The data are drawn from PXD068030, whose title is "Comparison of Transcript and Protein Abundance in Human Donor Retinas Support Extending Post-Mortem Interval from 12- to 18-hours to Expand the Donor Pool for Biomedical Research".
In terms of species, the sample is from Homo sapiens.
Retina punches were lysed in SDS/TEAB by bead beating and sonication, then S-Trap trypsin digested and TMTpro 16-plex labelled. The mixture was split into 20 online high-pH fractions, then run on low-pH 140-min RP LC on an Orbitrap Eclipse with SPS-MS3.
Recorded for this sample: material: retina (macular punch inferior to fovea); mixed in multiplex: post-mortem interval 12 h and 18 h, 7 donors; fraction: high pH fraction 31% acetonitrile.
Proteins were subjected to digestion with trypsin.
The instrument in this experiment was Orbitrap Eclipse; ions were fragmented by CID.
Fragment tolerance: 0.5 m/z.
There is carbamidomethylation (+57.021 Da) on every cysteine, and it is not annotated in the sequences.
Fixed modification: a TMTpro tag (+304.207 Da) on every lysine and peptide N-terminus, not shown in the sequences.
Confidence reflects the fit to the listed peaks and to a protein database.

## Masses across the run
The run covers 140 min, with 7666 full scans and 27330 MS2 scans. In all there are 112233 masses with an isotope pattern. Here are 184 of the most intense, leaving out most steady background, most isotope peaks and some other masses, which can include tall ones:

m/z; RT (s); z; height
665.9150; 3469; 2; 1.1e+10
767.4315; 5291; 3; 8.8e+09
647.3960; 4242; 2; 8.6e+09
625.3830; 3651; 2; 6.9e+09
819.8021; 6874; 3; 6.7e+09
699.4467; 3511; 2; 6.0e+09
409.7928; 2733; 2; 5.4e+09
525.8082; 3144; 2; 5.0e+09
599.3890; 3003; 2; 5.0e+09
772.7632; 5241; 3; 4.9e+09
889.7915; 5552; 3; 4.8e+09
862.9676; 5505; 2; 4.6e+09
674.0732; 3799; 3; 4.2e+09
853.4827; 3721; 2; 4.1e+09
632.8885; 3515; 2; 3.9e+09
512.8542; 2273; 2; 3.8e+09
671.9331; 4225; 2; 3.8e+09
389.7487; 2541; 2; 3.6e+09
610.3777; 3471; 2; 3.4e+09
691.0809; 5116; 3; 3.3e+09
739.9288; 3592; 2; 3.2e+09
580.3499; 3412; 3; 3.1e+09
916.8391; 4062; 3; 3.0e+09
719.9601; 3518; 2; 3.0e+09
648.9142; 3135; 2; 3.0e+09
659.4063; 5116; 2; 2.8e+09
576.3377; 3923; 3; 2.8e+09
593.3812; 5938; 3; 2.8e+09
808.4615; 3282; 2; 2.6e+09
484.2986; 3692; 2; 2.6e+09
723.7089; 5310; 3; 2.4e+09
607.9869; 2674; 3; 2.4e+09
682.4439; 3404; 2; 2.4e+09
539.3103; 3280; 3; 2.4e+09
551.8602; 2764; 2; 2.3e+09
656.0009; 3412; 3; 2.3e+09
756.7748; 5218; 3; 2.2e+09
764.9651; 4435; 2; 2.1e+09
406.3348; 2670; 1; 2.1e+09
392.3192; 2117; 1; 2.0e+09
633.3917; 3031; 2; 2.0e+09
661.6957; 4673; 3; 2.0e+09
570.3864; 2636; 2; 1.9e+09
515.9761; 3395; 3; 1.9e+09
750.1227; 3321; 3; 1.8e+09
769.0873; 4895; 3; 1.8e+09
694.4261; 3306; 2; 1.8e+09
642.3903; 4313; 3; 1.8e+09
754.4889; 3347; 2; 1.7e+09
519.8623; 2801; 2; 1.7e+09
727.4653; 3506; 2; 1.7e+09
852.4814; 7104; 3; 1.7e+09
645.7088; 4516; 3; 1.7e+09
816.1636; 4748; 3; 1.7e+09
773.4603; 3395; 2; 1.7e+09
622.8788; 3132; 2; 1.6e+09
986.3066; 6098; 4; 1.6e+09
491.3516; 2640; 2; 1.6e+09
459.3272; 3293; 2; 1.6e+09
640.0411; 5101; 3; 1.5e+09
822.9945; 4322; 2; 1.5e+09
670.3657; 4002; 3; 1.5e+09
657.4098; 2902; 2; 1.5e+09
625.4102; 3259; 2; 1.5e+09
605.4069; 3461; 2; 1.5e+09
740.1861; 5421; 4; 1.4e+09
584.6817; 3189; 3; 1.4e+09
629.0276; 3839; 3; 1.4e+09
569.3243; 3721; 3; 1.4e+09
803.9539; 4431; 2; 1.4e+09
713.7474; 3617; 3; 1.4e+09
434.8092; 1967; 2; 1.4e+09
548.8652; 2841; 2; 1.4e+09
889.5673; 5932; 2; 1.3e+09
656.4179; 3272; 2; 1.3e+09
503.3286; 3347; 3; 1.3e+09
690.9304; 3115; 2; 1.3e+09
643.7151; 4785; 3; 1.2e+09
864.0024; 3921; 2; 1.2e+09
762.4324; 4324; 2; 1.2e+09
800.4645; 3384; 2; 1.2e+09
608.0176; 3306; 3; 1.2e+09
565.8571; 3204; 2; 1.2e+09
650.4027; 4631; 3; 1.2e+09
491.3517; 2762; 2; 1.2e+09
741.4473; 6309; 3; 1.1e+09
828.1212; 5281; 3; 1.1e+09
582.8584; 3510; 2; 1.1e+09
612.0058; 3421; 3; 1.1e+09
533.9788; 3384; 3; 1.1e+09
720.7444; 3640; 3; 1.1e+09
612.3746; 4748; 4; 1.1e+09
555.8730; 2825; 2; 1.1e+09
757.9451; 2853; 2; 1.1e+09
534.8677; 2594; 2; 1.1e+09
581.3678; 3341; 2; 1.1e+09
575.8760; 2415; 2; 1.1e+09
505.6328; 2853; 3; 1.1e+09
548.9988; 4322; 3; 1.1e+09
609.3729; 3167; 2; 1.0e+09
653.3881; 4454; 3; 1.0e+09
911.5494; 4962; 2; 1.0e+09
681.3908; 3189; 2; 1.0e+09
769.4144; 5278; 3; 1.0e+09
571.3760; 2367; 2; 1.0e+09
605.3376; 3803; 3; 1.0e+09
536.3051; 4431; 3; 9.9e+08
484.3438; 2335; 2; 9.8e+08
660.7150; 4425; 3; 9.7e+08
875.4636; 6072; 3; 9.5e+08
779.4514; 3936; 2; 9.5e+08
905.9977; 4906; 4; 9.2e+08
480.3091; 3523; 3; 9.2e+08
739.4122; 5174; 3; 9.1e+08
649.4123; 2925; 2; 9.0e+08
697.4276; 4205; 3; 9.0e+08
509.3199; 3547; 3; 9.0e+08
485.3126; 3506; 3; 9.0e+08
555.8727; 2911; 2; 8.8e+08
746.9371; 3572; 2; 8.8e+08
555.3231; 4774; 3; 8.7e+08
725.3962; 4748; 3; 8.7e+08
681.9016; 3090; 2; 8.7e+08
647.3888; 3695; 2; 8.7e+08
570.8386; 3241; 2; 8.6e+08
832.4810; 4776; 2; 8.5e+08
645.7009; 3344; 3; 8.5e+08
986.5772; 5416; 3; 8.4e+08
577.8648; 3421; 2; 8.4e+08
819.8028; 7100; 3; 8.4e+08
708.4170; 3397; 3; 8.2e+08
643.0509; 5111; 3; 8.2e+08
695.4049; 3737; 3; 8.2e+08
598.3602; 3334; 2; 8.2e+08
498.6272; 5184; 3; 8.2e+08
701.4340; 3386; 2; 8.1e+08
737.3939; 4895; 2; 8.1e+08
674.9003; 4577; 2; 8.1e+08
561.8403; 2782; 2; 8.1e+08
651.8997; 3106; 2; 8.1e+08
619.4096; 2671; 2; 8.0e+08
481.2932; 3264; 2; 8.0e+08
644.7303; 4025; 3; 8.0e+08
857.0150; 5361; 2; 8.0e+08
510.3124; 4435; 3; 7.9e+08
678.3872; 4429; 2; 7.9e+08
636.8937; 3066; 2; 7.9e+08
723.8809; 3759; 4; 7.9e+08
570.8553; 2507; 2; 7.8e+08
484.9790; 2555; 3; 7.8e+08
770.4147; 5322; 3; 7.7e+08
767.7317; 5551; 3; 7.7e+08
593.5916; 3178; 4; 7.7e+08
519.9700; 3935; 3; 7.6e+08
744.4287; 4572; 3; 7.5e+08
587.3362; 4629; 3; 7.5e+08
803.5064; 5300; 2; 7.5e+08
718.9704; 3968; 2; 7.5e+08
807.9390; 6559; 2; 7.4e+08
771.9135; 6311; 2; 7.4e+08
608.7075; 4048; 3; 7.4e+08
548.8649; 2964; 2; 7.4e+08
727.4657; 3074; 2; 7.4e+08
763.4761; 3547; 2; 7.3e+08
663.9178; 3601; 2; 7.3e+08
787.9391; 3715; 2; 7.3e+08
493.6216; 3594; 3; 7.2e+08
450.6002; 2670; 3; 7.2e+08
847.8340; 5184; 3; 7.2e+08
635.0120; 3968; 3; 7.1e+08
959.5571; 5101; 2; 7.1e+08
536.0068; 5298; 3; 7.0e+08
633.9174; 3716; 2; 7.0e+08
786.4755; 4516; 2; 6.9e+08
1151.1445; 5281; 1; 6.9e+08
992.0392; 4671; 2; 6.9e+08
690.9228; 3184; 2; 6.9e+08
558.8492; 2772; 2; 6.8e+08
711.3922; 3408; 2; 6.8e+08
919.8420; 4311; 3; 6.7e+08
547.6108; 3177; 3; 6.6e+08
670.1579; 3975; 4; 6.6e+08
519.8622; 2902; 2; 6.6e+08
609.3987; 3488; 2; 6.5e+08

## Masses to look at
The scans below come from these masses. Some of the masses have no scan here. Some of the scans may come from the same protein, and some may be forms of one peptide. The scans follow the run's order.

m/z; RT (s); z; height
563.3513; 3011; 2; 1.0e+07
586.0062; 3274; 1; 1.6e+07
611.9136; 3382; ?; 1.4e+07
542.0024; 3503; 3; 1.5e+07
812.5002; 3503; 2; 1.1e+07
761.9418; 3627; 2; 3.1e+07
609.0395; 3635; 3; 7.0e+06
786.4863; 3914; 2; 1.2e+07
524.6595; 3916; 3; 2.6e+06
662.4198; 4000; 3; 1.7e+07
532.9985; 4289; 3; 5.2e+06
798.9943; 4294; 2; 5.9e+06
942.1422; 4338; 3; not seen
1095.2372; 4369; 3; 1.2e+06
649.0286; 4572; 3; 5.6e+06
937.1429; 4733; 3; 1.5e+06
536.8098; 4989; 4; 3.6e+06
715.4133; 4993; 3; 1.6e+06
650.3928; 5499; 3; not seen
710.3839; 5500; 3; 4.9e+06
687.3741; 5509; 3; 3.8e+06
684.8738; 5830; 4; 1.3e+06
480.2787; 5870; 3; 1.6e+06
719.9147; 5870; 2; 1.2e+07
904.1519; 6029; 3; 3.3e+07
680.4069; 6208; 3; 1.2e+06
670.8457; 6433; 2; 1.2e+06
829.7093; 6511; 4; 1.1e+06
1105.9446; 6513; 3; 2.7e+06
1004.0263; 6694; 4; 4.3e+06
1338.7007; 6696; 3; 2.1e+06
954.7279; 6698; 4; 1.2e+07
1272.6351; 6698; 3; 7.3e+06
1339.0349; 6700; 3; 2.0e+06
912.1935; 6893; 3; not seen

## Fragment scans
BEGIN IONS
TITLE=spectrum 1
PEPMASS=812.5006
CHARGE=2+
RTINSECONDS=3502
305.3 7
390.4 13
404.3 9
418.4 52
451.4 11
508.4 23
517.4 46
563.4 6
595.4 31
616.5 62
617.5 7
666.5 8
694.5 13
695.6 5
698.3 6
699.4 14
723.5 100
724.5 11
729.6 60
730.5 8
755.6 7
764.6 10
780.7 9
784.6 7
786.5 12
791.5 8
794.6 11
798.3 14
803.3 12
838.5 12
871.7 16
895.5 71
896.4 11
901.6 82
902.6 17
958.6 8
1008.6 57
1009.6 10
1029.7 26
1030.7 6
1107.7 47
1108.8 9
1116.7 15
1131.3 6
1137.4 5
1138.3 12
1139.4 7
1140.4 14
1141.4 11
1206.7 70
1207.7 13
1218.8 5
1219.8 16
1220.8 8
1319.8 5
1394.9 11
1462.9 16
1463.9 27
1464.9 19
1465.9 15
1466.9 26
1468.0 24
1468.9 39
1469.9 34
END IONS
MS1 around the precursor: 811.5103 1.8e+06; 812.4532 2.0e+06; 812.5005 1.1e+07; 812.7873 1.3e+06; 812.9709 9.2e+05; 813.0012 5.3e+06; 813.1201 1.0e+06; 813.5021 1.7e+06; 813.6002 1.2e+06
Ion assignments:
a1: 390.4
b1: 418.4
y1: 451.4
y2: 508.4
b2: 517.4
y3: 595.4
b3: 616.5
b3 M+1: 617.5
y4: 666.5
y5: 723.5
y5 M+1: 724.5
b4: 729.6
b4 M+1: 730.5
b5: 786.5
y6: 838.5
y7: 895.5
y7 M+1: 896.4
b6: 901.6
b6 M+1: 902.6
b7: 958.6
y8: 1008.6
y8 M+1: 1009.6
b8: 1029.7
b8 M+1: 1030.7
y9: 1107.7
y9 M+1: 1108.8
b9: 1116.7
y10: 1206.7
y10 M+1: 1207.7
Suggested sequence: IVVLGDGASGK
Certainty: 99%
Source protein: Ras-related protein Rab-28 (RAB28, P51157)

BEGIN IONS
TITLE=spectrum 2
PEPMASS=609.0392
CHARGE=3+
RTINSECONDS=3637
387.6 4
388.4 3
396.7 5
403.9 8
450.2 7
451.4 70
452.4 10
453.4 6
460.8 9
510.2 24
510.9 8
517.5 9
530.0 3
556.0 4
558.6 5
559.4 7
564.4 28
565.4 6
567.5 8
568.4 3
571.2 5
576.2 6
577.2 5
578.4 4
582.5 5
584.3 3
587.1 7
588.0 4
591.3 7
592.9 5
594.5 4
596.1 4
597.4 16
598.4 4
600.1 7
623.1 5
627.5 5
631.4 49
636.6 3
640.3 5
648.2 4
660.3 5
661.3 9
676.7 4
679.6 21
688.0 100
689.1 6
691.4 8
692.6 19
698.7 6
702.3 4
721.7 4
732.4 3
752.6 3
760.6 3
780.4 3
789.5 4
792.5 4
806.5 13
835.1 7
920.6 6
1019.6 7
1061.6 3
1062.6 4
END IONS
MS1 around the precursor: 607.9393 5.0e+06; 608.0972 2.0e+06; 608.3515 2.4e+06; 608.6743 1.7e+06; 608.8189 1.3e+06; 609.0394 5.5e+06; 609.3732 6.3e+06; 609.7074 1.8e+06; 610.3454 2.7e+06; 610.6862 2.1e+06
Ion assignments:
y4²⁺: 403.9
y1: 451.4
y1 M+1: 452.4
b6²⁺: 460.8
b7²⁺: 510.2
y6²⁺: 517.5
y2: 564.4
y2 M+1: 565.4
b9²⁺: 631.4
b10²⁺: 688.0
b4: 691.4
y3: 692.6
y4-NH3: 789.5
b5: 792.5
y4: 806.5
b6: 920.6
b7: 1019.6
Suggested sequence: SSVLTQVNQLK
Certainty: 99%
Source protein: Nesprin-2 (SYNE2, Q8WXH0)

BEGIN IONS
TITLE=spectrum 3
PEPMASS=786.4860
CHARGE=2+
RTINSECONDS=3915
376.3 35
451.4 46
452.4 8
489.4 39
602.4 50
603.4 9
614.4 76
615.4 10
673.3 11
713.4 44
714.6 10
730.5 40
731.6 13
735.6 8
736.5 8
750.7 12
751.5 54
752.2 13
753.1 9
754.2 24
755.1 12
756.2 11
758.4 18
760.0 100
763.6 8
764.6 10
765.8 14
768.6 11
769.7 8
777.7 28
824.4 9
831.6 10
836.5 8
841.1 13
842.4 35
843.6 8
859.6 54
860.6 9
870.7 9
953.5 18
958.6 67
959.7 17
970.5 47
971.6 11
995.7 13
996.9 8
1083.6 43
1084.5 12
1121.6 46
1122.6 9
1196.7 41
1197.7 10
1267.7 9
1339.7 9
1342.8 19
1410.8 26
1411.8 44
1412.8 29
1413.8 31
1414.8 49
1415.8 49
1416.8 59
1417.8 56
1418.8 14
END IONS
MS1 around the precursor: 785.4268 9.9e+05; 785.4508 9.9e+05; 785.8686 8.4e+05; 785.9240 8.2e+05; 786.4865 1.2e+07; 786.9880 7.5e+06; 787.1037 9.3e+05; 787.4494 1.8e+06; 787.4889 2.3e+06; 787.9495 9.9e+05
Ion assignments:
b1: 376.3
y1: 451.4
y1 M+1: 452.4
b2: 489.4
b3: 602.4
b3 M+1: 603.4
y2: 614.4
y2 M+1: 615.4
y3: 713.4
y3 M+1: 714.6
b4: 730.5
b4 M+1: 731.6
precursor-H2O²⁺: 777.7
y4: 842.4
y4 M+1: 843.6
b5: 859.6
b5 M+1: 860.6
y5-NH3: 953.5
b6: 958.6
b6 M+1: 959.7
y5: 970.5
y5 M+1: 971.6
y6: 1083.6
y6 M+1: 1084.5
b7: 1121.6
b7 M+1: 1122.6
y7: 1196.7
y7 M+1: 1197.7
Suggested sequence: ALLQEVYK
Certainty: 99%
Source protein: Nesprin-2 (SYNE2, Q8WXH0)

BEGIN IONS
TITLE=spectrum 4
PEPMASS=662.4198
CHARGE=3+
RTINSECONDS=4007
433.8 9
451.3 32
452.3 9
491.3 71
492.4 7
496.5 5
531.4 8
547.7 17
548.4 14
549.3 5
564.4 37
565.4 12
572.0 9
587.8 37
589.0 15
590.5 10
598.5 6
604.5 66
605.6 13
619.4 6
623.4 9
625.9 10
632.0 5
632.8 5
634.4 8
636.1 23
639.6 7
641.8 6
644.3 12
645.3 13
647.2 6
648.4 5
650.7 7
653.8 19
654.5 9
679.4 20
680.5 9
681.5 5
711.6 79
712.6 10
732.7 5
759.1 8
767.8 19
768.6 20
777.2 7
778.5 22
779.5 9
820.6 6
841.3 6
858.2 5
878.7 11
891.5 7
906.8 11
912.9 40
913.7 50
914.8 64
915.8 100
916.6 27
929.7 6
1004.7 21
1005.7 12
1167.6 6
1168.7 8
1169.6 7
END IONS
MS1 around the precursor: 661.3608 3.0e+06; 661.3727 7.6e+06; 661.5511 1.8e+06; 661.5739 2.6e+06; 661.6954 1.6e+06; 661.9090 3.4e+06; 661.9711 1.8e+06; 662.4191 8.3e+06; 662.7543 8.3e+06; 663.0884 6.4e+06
Ion assignments:
b2²⁺: 433.8
y1: 451.3
y1 M+1: 452.3
b3²⁺: 491.3
y2: 564.4
y2 M+1: 565.4
b5²⁺: 604.5
b6²⁺: 653.8
y3: 679.4
y3 M+1: 680.5
b7²⁺: 711.6
b8²⁺: 767.8
y4: 778.5
y4 M+1: 779.5
y5: 891.5
y6: 1004.7
y6 M+1: 1005.7
Suggested sequence: KEDLLVDLK
Certainty: 99%
Source protein: Nesprin-2 (SYNE2, Q8WXH0)

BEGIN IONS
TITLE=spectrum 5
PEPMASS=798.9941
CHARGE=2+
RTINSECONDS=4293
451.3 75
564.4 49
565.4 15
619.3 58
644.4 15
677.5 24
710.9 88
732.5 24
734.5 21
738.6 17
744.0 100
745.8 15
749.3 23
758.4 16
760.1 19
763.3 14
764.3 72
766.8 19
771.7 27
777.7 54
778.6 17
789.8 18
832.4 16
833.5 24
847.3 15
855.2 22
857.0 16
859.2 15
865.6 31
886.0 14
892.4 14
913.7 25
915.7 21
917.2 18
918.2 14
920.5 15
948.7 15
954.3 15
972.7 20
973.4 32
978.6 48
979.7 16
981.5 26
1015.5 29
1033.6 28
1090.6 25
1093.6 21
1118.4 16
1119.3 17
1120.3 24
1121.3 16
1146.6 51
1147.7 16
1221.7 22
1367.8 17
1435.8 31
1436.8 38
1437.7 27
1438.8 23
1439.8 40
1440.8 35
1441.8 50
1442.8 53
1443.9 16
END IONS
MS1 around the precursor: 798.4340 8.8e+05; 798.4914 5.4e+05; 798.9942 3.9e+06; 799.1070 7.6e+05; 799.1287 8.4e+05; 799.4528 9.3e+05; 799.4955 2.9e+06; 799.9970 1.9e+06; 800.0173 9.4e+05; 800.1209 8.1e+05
Ion assignments:
y1: 451.3
y2: 564.4
y2 M+1: 565.4
b3: 619.3
y3: 677.5
b4: 732.5
y4: 764.3
b5: 833.5
y5: 865.6
b6: 920.5
y6: 978.6
y6 M+1: 979.7
b7-H2O: 1015.5
b7: 1033.6
y7: 1093.6
b8: 1146.6
b8 M+1: 1147.7
y8: 1221.7
Suggested sequence: AQDLTSLLK
Certainty: 99%
Source protein: Nesprin-2 (SYNE2, Q8WXH0)

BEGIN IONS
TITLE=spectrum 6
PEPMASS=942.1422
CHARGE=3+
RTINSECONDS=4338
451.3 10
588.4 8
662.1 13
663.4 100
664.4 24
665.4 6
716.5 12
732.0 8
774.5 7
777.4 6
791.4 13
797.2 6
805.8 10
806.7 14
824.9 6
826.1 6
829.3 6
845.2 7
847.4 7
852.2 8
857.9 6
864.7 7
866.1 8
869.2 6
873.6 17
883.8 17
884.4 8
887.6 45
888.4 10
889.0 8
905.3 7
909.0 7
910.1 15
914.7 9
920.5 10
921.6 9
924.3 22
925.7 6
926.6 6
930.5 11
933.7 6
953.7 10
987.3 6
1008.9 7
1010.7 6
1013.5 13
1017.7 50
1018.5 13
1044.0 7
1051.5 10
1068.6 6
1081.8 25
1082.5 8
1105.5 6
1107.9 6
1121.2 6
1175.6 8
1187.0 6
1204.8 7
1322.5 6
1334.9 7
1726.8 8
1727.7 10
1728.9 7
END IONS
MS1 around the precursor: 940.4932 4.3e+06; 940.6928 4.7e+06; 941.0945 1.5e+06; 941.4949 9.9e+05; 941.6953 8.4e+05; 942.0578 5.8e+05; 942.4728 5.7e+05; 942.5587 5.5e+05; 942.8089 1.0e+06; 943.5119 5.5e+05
Ion assignments:
y1: 451.3
b3: 588.4
b9²⁺: 662.1
y3: 663.4
y3 M+1: 664.4
b4: 716.5
y4-NH3: 774.5
b11²⁺: 777.4
y4: 791.4
b12²⁺: 805.8
b13²⁺: 887.6
y5-H2O: 920.5
b15²⁺: 1017.7
y6: 1051.5
b16²⁺: 1081.8
b9: 1322.5
Suggested sequence: GILQGCNQM(+15.99)CAGYLFQPDK
Certainty: 99%
Source protein: Glutamate decarboxylase 1 (GAD1, Q99259)

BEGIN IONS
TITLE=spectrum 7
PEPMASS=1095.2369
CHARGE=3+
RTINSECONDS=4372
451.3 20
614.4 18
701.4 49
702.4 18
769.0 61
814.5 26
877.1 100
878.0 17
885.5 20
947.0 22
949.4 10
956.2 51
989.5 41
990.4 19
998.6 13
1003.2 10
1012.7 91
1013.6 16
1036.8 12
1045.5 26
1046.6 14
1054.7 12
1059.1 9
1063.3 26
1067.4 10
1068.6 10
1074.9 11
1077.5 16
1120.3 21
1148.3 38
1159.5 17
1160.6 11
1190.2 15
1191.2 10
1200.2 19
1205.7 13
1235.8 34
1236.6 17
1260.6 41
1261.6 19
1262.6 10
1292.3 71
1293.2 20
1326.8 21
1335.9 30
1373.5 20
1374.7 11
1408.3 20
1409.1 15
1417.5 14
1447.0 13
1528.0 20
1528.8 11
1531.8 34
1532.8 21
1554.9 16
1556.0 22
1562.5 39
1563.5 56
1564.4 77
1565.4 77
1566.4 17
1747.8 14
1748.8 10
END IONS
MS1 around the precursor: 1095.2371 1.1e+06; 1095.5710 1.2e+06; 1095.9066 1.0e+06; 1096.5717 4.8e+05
Ion assignments:
y1: 451.3
y2: 614.4
y3: 701.4
y3 M+1: 702.4
b8²⁺: 769.0
y4: 814.5
b10²⁺: 877.1
y5: 885.5
b12-H2O²⁺: 947.0
b12²⁺: 956.2
b6: 989.5
b6 M+1: 990.4
b13²⁺: 1012.7
y6: 1045.5
y6 M+1: 1046.6
b14²⁺: 1063.3
b15²⁺: 1120.3
y15²⁺: 1148.3
y7: 1159.5
y7 M+1: 1160.6
b16²⁺: 1200.2
y16²⁺: 1205.7
b17²⁺: 1235.8
y8: 1260.6
y8 M+1: 1261.6
b18²⁺: 1292.3
b19-H2O²⁺: 1326.8
b19²⁺: 1335.9
y19²⁺ or y9: 1373.5
b20-H2O²⁺: 1408.3
b20²⁺: 1417.5
y20²⁺: 1447.0
y11: 1531.8
y11 M+1: 1532.8
y13: 1747.8
y13 M+1: 1748.8
Suggested sequence: SFSTFDKDTDSAITNCALSYK
Certainty: 99%
Source protein: Tenascin (TNC, P24821)

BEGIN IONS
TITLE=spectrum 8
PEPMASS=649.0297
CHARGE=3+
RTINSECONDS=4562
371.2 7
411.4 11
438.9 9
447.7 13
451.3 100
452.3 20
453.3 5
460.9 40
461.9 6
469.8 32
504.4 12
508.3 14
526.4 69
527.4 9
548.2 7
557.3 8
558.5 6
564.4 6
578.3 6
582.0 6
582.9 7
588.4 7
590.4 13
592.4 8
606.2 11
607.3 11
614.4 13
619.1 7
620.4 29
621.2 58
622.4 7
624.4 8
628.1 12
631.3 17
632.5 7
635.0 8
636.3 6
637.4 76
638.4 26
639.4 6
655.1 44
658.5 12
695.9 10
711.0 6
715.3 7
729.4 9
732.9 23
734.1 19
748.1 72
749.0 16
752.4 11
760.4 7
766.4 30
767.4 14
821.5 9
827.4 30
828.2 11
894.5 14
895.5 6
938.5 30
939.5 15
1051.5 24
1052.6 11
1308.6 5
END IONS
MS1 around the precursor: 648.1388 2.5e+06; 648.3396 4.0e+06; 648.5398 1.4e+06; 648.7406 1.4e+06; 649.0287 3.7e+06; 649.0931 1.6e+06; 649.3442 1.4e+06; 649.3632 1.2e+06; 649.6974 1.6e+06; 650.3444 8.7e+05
Ion assignments:
b5-H2O²⁺: 411.4
y4²⁺: 447.7
y1: 451.3
y1 M+1: 452.3
b6-H2O²⁺: 460.9
b6²⁺: 469.8
y5²⁺: 504.4
b7²⁺: 526.4
y7-H2O²⁺: 588.4
b8²⁺: 590.4
b3-H2O: 606.2
y2-NH3: 620.4
b3: 624.4
y2: 637.4
y2 M+1: 638.4
b9²⁺: 655.1
b10²⁺: 748.1
b4: 752.4
y3: 766.4
y3 M+1: 767.4
y4: 894.5
y4 M+1: 895.5
b6: 938.5
b6 M+1: 939.5
b7: 1051.5
b7 M+1: 1052.6
b9: 1308.6
Suggested sequence: TSMQSVLQEWK
Certainty: 99%
Source protein: Nesprin-2 (SYNE2, Q8WXH0)

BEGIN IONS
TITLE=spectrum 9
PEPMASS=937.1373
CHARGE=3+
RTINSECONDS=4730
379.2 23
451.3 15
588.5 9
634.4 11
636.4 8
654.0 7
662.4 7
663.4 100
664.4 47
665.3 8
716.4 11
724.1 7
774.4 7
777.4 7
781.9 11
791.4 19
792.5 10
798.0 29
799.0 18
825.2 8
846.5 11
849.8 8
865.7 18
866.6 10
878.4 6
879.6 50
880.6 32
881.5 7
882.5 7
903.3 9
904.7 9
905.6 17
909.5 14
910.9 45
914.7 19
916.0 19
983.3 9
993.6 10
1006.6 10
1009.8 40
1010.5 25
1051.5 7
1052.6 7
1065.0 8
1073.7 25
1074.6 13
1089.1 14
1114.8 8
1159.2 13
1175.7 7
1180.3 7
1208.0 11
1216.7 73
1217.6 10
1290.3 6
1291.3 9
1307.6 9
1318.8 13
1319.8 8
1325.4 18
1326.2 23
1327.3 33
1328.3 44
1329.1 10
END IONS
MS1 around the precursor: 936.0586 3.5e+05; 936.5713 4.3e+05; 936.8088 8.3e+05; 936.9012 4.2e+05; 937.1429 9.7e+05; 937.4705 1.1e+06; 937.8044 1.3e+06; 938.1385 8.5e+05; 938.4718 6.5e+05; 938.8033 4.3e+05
Compared with scan 6, the neutral mass is about 15.01 Da lighter. Recurring here: scan 6's b3, b4, y1, y3, y4 and y6. Shifted by that mass, divided by the ion's charge: that scan's b9 to 1307.6, b13²⁺ to 879.6, b15²⁺ to 1009.8.
Ion assignments:
y1: 451.3
b3: 588.5
y8²⁺: 636.4
y3: 663.4
y3 M+1: 664.4
b4: 716.4
y4-NH3: 774.4
y4: 791.4
y4 M+1: 792.5
b13²⁺: 879.6
b15²⁺: 1009.8
y6: 1051.5
b16-H2O²⁺: 1065.0
y17-H2O²⁺: 1159.2
b18²⁺: 1180.3
b9: 1307.6
Suggested sequence: GILQGCN(+0.98)QMCAGYLFQPDK
Certainty: 70%
Could also be: GILQGCNQMCAGYLFQ(+0.98)PDK [10%]; GILQGCNQ(+0.98)MCAGYLFQPDK [10%]
Too few site-determining ions to place the modification firmly.
Source protein: Glutamate decarboxylase 1 (GAD1, Q99259)

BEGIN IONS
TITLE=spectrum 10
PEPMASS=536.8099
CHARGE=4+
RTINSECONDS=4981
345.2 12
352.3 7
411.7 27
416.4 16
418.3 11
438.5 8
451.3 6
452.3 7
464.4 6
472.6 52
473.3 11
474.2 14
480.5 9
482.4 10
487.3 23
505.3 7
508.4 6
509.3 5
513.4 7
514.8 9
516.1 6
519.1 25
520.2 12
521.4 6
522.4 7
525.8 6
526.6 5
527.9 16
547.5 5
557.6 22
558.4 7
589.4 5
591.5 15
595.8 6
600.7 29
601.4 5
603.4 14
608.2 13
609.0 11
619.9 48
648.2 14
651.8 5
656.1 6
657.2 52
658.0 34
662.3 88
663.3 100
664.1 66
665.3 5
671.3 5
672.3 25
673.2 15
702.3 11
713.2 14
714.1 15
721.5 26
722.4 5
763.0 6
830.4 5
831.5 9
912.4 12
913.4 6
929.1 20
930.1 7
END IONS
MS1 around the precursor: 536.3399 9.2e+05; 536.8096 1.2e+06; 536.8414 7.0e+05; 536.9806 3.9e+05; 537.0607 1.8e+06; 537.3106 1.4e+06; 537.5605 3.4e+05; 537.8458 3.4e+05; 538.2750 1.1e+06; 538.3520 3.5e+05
Ion assignments:
y3: 345.2
y4: 474.2
b5²⁺: 482.4
b10³⁺: 514.8
y10²⁺: 591.5
y5: 603.4
b13³⁺: 619.9
y11²⁺: 657.2
y6: 702.3
y12²⁺: 721.5
y8: 912.4
y8 M+1: 913.4
b13²⁺: 929.1
Suggested sequence: RLEEMLRPLVEEGLR
Certainty: 99%
Source protein: Delta-aminolevulinic acid dehydratase (ALAD, P13716)

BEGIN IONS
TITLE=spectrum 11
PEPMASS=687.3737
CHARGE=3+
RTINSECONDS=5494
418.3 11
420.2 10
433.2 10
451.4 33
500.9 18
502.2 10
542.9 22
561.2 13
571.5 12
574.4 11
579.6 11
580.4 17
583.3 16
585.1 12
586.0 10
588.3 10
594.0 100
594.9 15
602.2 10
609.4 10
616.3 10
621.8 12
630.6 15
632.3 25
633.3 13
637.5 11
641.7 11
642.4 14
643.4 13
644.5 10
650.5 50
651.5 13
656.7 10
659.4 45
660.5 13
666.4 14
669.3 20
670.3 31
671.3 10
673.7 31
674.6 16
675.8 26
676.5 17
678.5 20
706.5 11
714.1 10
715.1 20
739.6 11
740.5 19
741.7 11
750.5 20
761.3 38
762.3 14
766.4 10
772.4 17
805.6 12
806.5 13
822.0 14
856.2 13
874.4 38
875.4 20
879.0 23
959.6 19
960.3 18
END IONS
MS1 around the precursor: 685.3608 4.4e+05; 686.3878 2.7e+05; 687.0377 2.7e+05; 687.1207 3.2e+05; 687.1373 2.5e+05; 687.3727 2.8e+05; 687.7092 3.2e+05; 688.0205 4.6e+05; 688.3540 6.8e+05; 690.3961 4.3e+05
Ion assignments:
b1: 418.3
y3: 433.2
y4: 561.2
b7²⁺: 594.0
y5: 632.3
y5 M+1: 633.3
b3-NH3: 642.4
b8²⁺: 650.5
b3: 659.4
b3 M+1: 660.5
b9²⁺: 715.1
b10²⁺: 750.5
y6: 761.3
y6 M+1: 762.3
b4: 772.4
y13²⁺: 822.0
y7: 874.4
y7 M+1: 875.4
b12²⁺: 879.0
Suggested sequence: IQILNNWLEAQEER
Certainty: 99%
Source protein: Nesprin-2 (SYNE2, Q8WXH0)

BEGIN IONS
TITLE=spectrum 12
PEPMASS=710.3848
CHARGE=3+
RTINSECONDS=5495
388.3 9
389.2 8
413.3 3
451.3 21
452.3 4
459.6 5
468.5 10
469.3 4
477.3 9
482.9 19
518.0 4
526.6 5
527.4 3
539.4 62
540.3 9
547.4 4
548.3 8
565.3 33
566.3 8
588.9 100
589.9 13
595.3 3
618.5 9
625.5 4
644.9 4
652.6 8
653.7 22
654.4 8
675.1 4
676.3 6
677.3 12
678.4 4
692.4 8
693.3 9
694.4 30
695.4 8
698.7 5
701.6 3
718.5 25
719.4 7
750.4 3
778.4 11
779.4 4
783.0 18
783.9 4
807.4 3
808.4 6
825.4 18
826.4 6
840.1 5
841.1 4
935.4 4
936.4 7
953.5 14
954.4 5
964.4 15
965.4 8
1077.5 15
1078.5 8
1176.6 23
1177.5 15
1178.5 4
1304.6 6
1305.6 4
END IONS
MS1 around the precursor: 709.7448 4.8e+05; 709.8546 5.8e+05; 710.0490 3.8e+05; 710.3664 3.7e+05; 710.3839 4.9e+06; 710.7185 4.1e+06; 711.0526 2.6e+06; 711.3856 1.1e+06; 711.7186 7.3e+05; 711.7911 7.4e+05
Ion assignments:
y4²⁺: 413.3
y1: 451.3
y1 M+1: 452.3
y5²⁺: 477.3
b5²⁺: 482.9
b6²⁺: 539.4
y2-NH3: 548.3
y2: 565.3
y2 M+1: 566.3
b7²⁺: 588.9
b8²⁺: 652.6
y3-NH3: 677.3
y3-NH3 M+1: 678.4
y3: 694.4
y3 M+1: 695.4
b9²⁺: 718.5
a4: 750.4
b4: 778.4
b4 M+1: 779.4
b10²⁺ or y10-H2O²⁺: 783.0
y4-H2O: 807.4
y4-NH3: 808.4
y4: 825.4
y4 M+1: 826.4
y5-H2O: 935.4
y5: 953.5
y5 M+1: 954.4
b5: 964.4
b5 M+1: 965.4
b6: 1077.5
b6 M+1: 1078.5
b7: 1176.6
b7 M+1: 1177.5
b8: 1304.6
b8 M+1: 1305.6
Suggested sequence: ELCAWLVQMENK
Certainty: 99%
Source protein: Nesprin-2 (SYNE2, Q8WXH0)

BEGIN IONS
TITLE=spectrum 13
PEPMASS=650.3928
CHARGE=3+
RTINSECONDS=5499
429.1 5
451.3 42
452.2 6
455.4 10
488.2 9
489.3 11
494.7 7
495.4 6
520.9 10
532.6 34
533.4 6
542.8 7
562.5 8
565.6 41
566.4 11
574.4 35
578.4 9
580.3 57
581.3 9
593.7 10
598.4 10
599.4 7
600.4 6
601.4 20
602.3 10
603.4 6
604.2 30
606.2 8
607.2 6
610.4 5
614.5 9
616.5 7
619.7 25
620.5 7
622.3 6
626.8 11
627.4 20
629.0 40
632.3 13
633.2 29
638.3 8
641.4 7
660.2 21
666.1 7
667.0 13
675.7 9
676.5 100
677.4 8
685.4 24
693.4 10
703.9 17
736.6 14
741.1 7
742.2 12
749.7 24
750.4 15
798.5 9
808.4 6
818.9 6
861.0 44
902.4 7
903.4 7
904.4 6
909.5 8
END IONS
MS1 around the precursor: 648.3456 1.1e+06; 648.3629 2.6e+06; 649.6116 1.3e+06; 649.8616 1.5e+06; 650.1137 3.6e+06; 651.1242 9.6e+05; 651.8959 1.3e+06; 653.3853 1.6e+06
Ion assignments:
y1: 451.3
y1 M+1: 452.2
b6²⁺ or y5²⁺: 455.4
b2: 489.3
y6²⁺ or b7²⁺: 520.9
b8²⁺: 578.4
y2: 580.3
y2 M+1: 581.3
b9²⁺: 629.0
b10-H2O²⁺: 676.5
b10²⁺: 685.4
y3: 693.4
y5 or b6: 909.5
Suggested sequence: AIPPLIMDTLEK
Certainty: 99%
Source protein: Sideroflexin-3 (SFXN3, Q9BWM7)

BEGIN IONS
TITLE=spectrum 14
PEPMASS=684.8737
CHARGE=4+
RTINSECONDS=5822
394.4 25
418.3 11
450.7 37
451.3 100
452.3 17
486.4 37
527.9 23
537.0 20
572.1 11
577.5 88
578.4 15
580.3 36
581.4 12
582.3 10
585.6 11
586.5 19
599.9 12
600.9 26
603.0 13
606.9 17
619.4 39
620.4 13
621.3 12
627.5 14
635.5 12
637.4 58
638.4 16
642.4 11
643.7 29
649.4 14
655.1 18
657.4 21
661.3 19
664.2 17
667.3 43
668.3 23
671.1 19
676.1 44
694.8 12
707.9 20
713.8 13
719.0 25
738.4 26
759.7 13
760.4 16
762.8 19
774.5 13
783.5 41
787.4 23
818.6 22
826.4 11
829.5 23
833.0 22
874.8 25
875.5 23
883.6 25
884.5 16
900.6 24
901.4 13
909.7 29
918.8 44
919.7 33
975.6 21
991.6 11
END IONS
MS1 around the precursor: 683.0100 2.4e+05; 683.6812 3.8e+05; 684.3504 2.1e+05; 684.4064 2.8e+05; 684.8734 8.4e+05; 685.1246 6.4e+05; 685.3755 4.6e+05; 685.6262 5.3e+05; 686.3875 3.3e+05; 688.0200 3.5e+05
Ion assignments:
y1: 451.3
y1 M+1: 452.3
y2: 580.3
y2 M+1: 581.4
b2: 619.4
y3: 637.4
y3 M+1: 638.4
y4: 738.4
y11²⁺: 783.5
b4: 787.4
b12²⁺: 818.6
y12²⁺: 833.0
b5: 900.6
y5: 901.4
b14²⁺ or y14²⁺: 918.8
y15²⁺: 975.6
Suggested sequence: WQPAIATVDSYVISYTGEK
Certainty: 99%
Source protein: Tenascin (TNC, P24821)

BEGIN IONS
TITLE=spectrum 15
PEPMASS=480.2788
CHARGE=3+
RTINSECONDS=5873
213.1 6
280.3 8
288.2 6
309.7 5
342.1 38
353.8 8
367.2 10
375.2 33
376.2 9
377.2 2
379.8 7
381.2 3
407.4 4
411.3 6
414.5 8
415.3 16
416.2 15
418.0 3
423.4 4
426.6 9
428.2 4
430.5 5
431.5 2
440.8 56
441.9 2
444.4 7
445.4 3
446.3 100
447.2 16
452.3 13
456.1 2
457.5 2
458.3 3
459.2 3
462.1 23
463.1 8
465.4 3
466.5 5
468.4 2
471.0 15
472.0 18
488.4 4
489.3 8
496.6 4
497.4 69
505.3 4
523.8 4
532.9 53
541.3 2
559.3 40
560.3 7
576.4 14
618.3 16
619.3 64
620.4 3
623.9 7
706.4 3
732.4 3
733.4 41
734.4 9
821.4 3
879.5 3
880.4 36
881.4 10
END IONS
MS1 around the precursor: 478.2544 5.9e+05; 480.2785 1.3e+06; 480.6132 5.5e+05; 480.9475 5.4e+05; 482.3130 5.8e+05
Ion assignments:
y5²⁺: 280.3
y2: 288.2
y6²⁺: 353.8
b4²⁺: 367.2
y3: 375.2
y7²⁺: 411.3
y4-H2O: 428.2
b5²⁺: 440.8
y4: 446.3
y4 M+1: 447.2
b2: 489.3
b6²⁺: 497.4
b7²⁺: 532.9
y5-H2O: 541.3
y5: 559.3
y5 M+1: 560.3
b8²⁺: 576.4
b3: 618.3
y6: 706.4
b4: 733.4
b4 M+1: 734.4
y7: 821.4
b5: 880.4
b5 M+1: 881.4
Suggested sequence: ALEDFLASLR
Certainty: 99%
Source protein: Nesprin-2 (SYNE2, Q8WXH0)

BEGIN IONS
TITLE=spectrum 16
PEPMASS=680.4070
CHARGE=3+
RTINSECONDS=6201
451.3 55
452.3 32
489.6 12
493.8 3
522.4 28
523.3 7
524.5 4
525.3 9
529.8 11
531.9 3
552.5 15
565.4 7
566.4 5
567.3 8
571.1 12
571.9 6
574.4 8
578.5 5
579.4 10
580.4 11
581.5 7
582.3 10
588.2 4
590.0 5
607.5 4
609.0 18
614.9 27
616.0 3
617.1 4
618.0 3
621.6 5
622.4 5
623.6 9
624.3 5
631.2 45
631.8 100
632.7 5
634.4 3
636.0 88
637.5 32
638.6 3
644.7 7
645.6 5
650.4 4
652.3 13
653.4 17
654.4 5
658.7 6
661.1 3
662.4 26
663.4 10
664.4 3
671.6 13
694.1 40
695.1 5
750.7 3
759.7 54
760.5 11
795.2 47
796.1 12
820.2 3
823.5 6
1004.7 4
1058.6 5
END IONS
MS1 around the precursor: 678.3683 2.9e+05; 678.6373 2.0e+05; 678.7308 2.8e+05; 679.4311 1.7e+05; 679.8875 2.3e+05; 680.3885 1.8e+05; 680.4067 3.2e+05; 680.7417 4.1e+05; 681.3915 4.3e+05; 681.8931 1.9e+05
Ion assignments:
y1: 451.3
y2: 522.4
y2 M+1: 523.3
b8²⁺: 552.5
b9²⁺: 609.0
b10²⁺: 637.5
y3: 653.4
y3 M+1: 654.4
b11²⁺: 694.1
b12²⁺: 759.7
b13²⁺: 795.2
y5: 823.5
b7: 1004.7
Suggested sequence: VGEDVSLVLGIMAK
Certainty: 99%
Source protein: NLR family member X1 (NLRX1, Q86UT6)

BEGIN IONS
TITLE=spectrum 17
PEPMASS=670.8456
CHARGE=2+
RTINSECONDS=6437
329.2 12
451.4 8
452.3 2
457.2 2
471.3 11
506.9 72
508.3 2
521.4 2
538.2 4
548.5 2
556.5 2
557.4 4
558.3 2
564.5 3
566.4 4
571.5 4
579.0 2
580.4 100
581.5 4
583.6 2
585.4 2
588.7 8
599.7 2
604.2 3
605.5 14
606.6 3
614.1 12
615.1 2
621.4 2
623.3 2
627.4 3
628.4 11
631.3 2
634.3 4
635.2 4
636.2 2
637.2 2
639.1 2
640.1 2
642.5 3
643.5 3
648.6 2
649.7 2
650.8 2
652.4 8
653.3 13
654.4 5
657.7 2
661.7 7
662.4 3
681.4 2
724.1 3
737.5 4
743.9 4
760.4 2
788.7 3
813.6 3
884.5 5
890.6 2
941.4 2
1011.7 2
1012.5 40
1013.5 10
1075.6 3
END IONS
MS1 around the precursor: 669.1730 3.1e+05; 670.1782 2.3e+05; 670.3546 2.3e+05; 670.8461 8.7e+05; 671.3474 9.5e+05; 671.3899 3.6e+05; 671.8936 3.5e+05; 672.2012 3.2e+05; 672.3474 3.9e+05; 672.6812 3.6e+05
Ion assignments:
y2: 329.2
y5: 604.2
b4: 737.5
b5: 884.5
b6: 941.4
b7: 1012.5
b7 M+1: 1013.5
Suggested sequence: AVDFFGAFY
Certainty: 60%
Could also be: something unlisted [40%]
Source protein: Protein transport protein Sec24C (SEC24C, P53992), if the peptide is right

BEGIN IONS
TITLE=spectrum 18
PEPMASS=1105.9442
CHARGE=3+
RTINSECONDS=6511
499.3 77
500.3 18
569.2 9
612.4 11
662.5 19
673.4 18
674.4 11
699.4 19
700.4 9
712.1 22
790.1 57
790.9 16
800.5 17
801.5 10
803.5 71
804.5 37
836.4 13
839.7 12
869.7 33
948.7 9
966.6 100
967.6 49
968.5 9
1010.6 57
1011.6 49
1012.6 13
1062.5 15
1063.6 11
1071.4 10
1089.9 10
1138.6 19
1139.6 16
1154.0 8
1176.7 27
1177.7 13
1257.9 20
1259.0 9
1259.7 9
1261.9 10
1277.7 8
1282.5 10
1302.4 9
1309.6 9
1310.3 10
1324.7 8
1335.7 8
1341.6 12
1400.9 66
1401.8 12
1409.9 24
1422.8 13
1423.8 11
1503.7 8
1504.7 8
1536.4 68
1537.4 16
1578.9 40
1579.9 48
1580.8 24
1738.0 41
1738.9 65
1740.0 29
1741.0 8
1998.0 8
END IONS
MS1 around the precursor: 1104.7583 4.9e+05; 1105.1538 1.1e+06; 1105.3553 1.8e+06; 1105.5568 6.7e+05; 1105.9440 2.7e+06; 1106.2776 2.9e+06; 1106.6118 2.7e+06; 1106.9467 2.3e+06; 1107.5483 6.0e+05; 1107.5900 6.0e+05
Ion assignments:
y5: 499.3
y5 M+1: 500.3
y6: 612.4
b4-NH3: 673.4
y7: 699.4
y7 M+1: 700.4
b10²⁺: 712.1
y15²⁺: 790.1
y8: 800.5
y8 M+1: 801.5
b5: 803.5
b5 M+1: 804.5
y16²⁺: 839.7
b13²⁺: 869.7
b6: 966.6
b6 M+1: 967.6
y10: 1010.6
b17²⁺: 1089.9
y11: 1138.6
y11 M+1: 1139.6
b18²⁺: 1154.0
b8: 1176.7
b8 M+1: 1177.7
b21²⁺: 1309.6
b10: 1422.8
b10 M+1: 1423.8
y15: 1578.9
y15 M+1: 1579.9
b13: 1738.0
Suggested sequence: ASNLIYPIFVTDVPDDIQPITSLPGVAR
Certainty: 90%
Source protein: Delta-aminolevulinic acid dehydratase (ALAD, P13716)

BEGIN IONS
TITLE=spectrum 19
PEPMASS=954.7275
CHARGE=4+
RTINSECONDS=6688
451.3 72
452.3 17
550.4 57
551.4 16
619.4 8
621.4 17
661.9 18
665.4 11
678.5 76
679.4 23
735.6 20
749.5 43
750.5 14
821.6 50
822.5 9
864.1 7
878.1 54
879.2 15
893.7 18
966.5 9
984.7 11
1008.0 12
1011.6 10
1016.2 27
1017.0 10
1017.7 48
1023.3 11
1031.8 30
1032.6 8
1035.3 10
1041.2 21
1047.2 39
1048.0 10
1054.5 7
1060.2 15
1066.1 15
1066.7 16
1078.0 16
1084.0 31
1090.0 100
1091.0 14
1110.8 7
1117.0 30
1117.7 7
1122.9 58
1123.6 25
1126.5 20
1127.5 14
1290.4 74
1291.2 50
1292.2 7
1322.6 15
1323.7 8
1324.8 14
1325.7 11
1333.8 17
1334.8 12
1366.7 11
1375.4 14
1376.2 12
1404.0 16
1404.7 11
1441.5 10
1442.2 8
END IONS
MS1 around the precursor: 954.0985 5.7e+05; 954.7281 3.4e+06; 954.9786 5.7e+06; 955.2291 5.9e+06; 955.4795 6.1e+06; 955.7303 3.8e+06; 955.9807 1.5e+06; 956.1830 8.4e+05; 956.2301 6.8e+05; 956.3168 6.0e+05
Ion assignments:
y1: 451.3
y2: 550.4
y2 M+1: 551.4
y11²⁺: 619.4
y3: 621.4
b3: 665.4
y4: 678.5
y4 M+1: 679.4
y5: 749.5
y5 M+1: 750.5
b12²⁺: 821.6
b13²⁺: 878.1
y15²⁺: 893.7
b6: 966.5
b15²⁺: 1016.2
y17²⁺: 1031.8
b16²⁺: 1090.0
b7: 1126.5
b7 M+1: 1127.5
b19²⁺: 1290.4
b9: 1322.6
b9 M+1: 1323.7
b20-H2O²⁺: 1324.8
b20²⁺ or y12-NH3: 1333.8
b23²⁺: 1441.5
Suggested sequence: FNVGEDCPVFDGLFEFCQLSTGGSVAGAVK
Certainty: 90%
Source protein: Histone deacetylase 2 (HDAC2, Q92769)

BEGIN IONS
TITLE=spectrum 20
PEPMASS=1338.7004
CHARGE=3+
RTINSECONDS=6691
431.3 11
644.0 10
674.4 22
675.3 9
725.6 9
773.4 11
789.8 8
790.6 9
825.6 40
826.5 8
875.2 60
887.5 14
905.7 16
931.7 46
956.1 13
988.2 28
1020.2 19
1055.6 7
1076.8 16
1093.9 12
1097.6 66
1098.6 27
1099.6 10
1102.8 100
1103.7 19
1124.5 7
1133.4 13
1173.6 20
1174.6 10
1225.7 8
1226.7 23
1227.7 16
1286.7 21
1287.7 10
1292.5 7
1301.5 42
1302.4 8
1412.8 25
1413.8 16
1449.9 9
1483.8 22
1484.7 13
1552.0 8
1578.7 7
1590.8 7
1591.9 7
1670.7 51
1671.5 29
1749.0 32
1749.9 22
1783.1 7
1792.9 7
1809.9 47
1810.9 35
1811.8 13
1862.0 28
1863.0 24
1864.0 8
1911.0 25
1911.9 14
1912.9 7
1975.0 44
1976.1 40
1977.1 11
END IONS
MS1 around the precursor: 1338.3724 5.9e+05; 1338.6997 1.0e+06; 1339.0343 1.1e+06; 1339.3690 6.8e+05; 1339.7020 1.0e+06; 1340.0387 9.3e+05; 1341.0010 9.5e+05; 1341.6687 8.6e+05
Ion assignments:
y5: 431.3
b9²⁺: 644.0
y8: 674.4
y8 M+1: 675.3
y9: 773.4
b12²⁺: 825.6
b13²⁺: 875.2
y10: 887.5
y19²⁺: 905.7
b14²⁺: 931.7
y20²⁺: 956.1
b15²⁺: 988.2
y21²⁺: 1020.2
y22²⁺: 1076.8
y12: 1097.6
y12 M+1: 1098.6
b17²⁺: 1102.8
y23²⁺: 1133.4
b8: 1173.6
b8 M+1: 1174.6
y13: 1226.7
y13 M+1: 1227.7
b9: 1286.7
b9 M+1: 1287.7
b21-H2O²⁺: 1292.5
b21²⁺: 1301.5
y15: 1412.8
y15 M+1: 1413.8
b10 or b24-H2O²⁺: 1449.9
y16: 1483.8
y16 M+1: 1484.7
b11: 1578.7
b28²⁺: 1670.7
b13: 1749.0
b13 M+1: 1749.9
b31-H2O²⁺: 1783.1
y19-NH3: 1792.9
y19: 1809.9
y19 M+1: 1810.9
b14: 1862.0
y20: 1911.0
y20 M+1: 1911.9
b15: 1975.0
b15 M+1: 1976.1
Suggested sequence: GLDYYTGVIYEAVLLQTPTQAGEEPLNVGSVAAGGR selected as M+1
Certainty: 90%
Source protein: Histidine--tRNA ligase, mitochondrial (HARS2, P49590)

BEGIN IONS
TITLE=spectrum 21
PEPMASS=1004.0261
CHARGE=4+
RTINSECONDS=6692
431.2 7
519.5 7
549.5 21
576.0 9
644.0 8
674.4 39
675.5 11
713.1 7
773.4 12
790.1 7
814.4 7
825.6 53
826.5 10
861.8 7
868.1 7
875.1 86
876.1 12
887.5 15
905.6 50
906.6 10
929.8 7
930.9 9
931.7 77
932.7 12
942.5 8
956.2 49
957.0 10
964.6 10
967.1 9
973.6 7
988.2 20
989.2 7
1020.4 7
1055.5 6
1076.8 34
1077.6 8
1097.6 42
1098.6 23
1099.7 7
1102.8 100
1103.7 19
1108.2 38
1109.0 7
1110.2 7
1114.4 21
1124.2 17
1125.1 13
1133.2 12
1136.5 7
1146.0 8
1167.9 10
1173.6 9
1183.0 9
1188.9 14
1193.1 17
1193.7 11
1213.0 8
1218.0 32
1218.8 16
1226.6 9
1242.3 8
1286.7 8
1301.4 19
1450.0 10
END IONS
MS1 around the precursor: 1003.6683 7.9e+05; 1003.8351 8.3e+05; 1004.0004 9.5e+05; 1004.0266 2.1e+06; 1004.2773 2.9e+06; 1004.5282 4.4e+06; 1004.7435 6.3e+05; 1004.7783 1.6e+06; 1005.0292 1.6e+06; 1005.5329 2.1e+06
Ion assignments:
y5: 431.2
y12²⁺: 549.5
y8: 674.4
y8 M+1: 675.5
y9: 773.4
b12²⁺: 825.6
b13²⁺: 875.1
y10: 887.5
y19²⁺: 905.6
b14²⁺: 931.7
y20²⁺: 956.2
b15²⁺: 988.2
y21²⁺: 1020.4
y22²⁺: 1076.8
y12: 1097.6
y12 M+1: 1098.6
b17²⁺: 1102.8
y23-H2O²⁺: 1124.2
y23²⁺: 1133.2
b8: 1173.6
y24²⁺: 1183.0
y25²⁺: 1218.0
y13: 1226.6
b9: 1286.7
b21²⁺: 1301.4
b24-H2O²⁺ or b10: 1450.0
Suggested sequence: GLDYYTGVIYEAVLLQTPTQAGEEPLNVGSVAAGGR
Certainty: 90%
Source protein: Histidine--tRNA ligase, mitochondrial (HARS2, P49590)

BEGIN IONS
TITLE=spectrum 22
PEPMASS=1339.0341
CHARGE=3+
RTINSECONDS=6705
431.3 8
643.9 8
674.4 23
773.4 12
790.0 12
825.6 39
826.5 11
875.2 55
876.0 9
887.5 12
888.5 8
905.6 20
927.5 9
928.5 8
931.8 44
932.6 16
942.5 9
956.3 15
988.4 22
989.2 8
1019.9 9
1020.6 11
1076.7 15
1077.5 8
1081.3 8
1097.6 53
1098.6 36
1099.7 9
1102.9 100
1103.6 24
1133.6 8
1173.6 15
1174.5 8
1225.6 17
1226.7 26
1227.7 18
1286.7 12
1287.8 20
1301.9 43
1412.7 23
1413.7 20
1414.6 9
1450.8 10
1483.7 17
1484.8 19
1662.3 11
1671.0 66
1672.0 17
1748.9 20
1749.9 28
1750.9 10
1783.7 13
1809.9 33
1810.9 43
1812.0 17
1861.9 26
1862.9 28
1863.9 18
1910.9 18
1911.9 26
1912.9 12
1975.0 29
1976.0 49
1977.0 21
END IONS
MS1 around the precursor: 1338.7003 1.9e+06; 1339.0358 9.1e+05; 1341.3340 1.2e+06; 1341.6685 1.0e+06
Ion assignments:
y5: 431.3
b9²⁺: 643.9
y8: 674.4
y9: 773.4
b11²⁺: 790.0
b12²⁺: 825.6
b13²⁺: 875.2
y10: 887.5
y19²⁺: 905.6
b14²⁺: 931.8
y20²⁺: 956.3
y21²⁺: 1019.9
y22²⁺: 1076.7
y12: 1097.6
y12 M+1: 1098.6
y23²⁺: 1133.6
b8: 1173.6
b8 M+1: 1174.5
y13: 1226.7
y13 M+1: 1227.7
b9: 1286.7
y15: 1412.7
y15 M+1: 1413.7
y16: 1483.7
y16 M+1: 1484.8
b13: 1748.9
y19: 1809.9
y19 M+1: 1810.9
b14: 1861.9
y20: 1910.9
b15: 1975.0
Suggested sequence: GLDYYTGVIYEAVLLQTPTQAGEEPLNVGSVAAGGR selected as M+2
Certainty: 80%
Could also be: something unlisted [20%]
Source protein: Histidine--tRNA ligase, mitochondrial (HARS2, P49590), if the peptide is right

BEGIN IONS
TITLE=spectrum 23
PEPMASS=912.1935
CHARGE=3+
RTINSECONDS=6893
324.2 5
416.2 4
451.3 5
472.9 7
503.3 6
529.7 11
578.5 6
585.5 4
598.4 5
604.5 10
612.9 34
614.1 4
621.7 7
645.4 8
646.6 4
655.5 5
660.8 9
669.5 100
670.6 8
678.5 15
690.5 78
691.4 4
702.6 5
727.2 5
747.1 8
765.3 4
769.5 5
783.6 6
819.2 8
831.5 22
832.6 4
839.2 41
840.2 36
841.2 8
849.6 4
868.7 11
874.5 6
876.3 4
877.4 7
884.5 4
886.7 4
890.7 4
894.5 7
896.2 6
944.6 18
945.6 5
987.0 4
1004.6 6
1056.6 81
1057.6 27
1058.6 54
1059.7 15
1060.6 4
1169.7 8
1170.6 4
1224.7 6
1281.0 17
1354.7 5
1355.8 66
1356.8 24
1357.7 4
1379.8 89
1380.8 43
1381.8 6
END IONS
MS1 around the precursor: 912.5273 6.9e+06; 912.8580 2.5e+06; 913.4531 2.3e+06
Ion assignments:
y3: 416.2
y4: 503.3
b7²⁺: 529.7
y5-H2O: 598.4
b3: 645.4
b3 M+1: 646.6
b10²⁺: 678.5
y12²⁺: 690.5
b4: 702.6
y13²⁺: 747.1
b12²⁺: 783.6
b5: 831.5
b5 M+1: 832.6
y15²⁺: 839.2
y16²⁺: 896.2
b6: 944.6
b6 M+1: 945.6
y9: 1056.6
y9 M+1: 1057.6
b7: 1058.6
b7 M+1: 1059.7
y10: 1169.7
y10 M+1: 1170.6
b21²⁺: 1281.0
b10: 1355.8
b10 M+1: 1356.8
y12: 1379.8
y12 M+1: 1380.8
Suggested sequence: NLLGELNPSIPLLPDDILSQIR
Certainty: 99%
Source protein: Nesprin-2 (SYNE2, Q8WXH0)

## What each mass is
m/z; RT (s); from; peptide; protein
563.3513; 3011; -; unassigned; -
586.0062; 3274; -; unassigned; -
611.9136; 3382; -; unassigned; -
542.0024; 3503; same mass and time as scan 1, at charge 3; IVVLGDGASGK; RAB28
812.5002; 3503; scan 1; IVVLGDGASGK; RAB28
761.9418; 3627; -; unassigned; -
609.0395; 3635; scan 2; SSVLTQVNQLK; SYNE2
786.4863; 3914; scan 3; ALLQEVYK; SYNE2
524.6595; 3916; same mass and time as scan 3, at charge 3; ALLQEVYK; SYNE2
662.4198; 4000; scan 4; KEDLLVDLK; SYNE2
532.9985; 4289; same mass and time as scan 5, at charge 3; AQDLTSLLK; SYNE2
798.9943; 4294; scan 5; AQDLTSLLK; SYNE2
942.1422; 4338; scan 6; GILQGCNQM(+15.99)CAGYLFQPDK; GAD1
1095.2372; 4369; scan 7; SFSTFDKDTDSAITNCALSYK; TNC
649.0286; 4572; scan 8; TSMQSVLQEWK; SYNE2
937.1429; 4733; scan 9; GILQGCN(+0.98)QMCAGYLFQPDK (site uncertain); GAD1
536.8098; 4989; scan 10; RLEEMLRPLVEEGLR; ALAD
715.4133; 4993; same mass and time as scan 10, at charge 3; RLEEMLRPLVEEGLR; ALAD
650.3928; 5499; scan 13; AIPPLIMDTLEK; SFXN3
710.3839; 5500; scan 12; ELCAWLVQMENK; SYNE2
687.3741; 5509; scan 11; IQILNNWLEAQEER; SYNE2
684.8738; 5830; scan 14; WQPAIATVDSYVISYTGEK; TNC
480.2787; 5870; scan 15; ALEDFLASLR; SYNE2
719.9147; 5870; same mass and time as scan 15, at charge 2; ALEDFLASLR; SYNE2
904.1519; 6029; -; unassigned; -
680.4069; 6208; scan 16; VGEDVSLVLGIMAK; NLRX1
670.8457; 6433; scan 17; AVDFFGAFY (uncertain); SEC24C, if the peptide is right
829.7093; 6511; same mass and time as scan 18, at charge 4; ASNLIYPIFVTDVPDDIQPITSLPGVAR; ALAD
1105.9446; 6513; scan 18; ASNLIYPIFVTDVPDDIQPITSLPGVAR; ALAD
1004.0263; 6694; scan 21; GLDYYTGVIYEAVLLQTPTQAGEEPLNVGSVAAGGR; HARS2
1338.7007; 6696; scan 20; GLDYYTGVIYEAVLLQTPTQAGEEPLNVGSVAAGGR selected as M+1; HARS2
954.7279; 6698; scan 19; FNVGEDCPVFDGLFEFCQLSTGGSVAGAVK; HDAC2
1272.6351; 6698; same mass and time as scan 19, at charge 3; FNVGEDCPVFDGLFEFCQLSTGGSVAGAVK; HDAC2
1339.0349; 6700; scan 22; GLDYYTGVIYEAVLLQTPTQAGEEPLNVGSVAAGGR selected as M+2 (uncertain); HARS2, if the peptide is right
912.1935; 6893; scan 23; NLLGELNPSIPLLPDDILSQIR; SYNE2

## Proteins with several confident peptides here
- Scans 2, 3, 4, 5, 8, 11, 12, 15 and 23: 9 peptides of Nesprin-2 (SYNE2, Q8WXH0). These scans cover residues 1324-1333, 2192-2200, 2745-2766, 4053-4061, 4704-4711, 5179-5192, 5259-5280 and 5928-5939 of its 6885 residues.
- Scans 7 and 14: 2 peptides of Tenascin (TNC, P24821). These scans cover residues 1819-1837 and 2121-2141 of its 2201 residues.
- Scans 10 and 18: 2 peptides of Delta-aminolevulinic acid dehydratase (ALAD, P13716). These scans cover residues 28-55 and 60-74 of its 330 residues.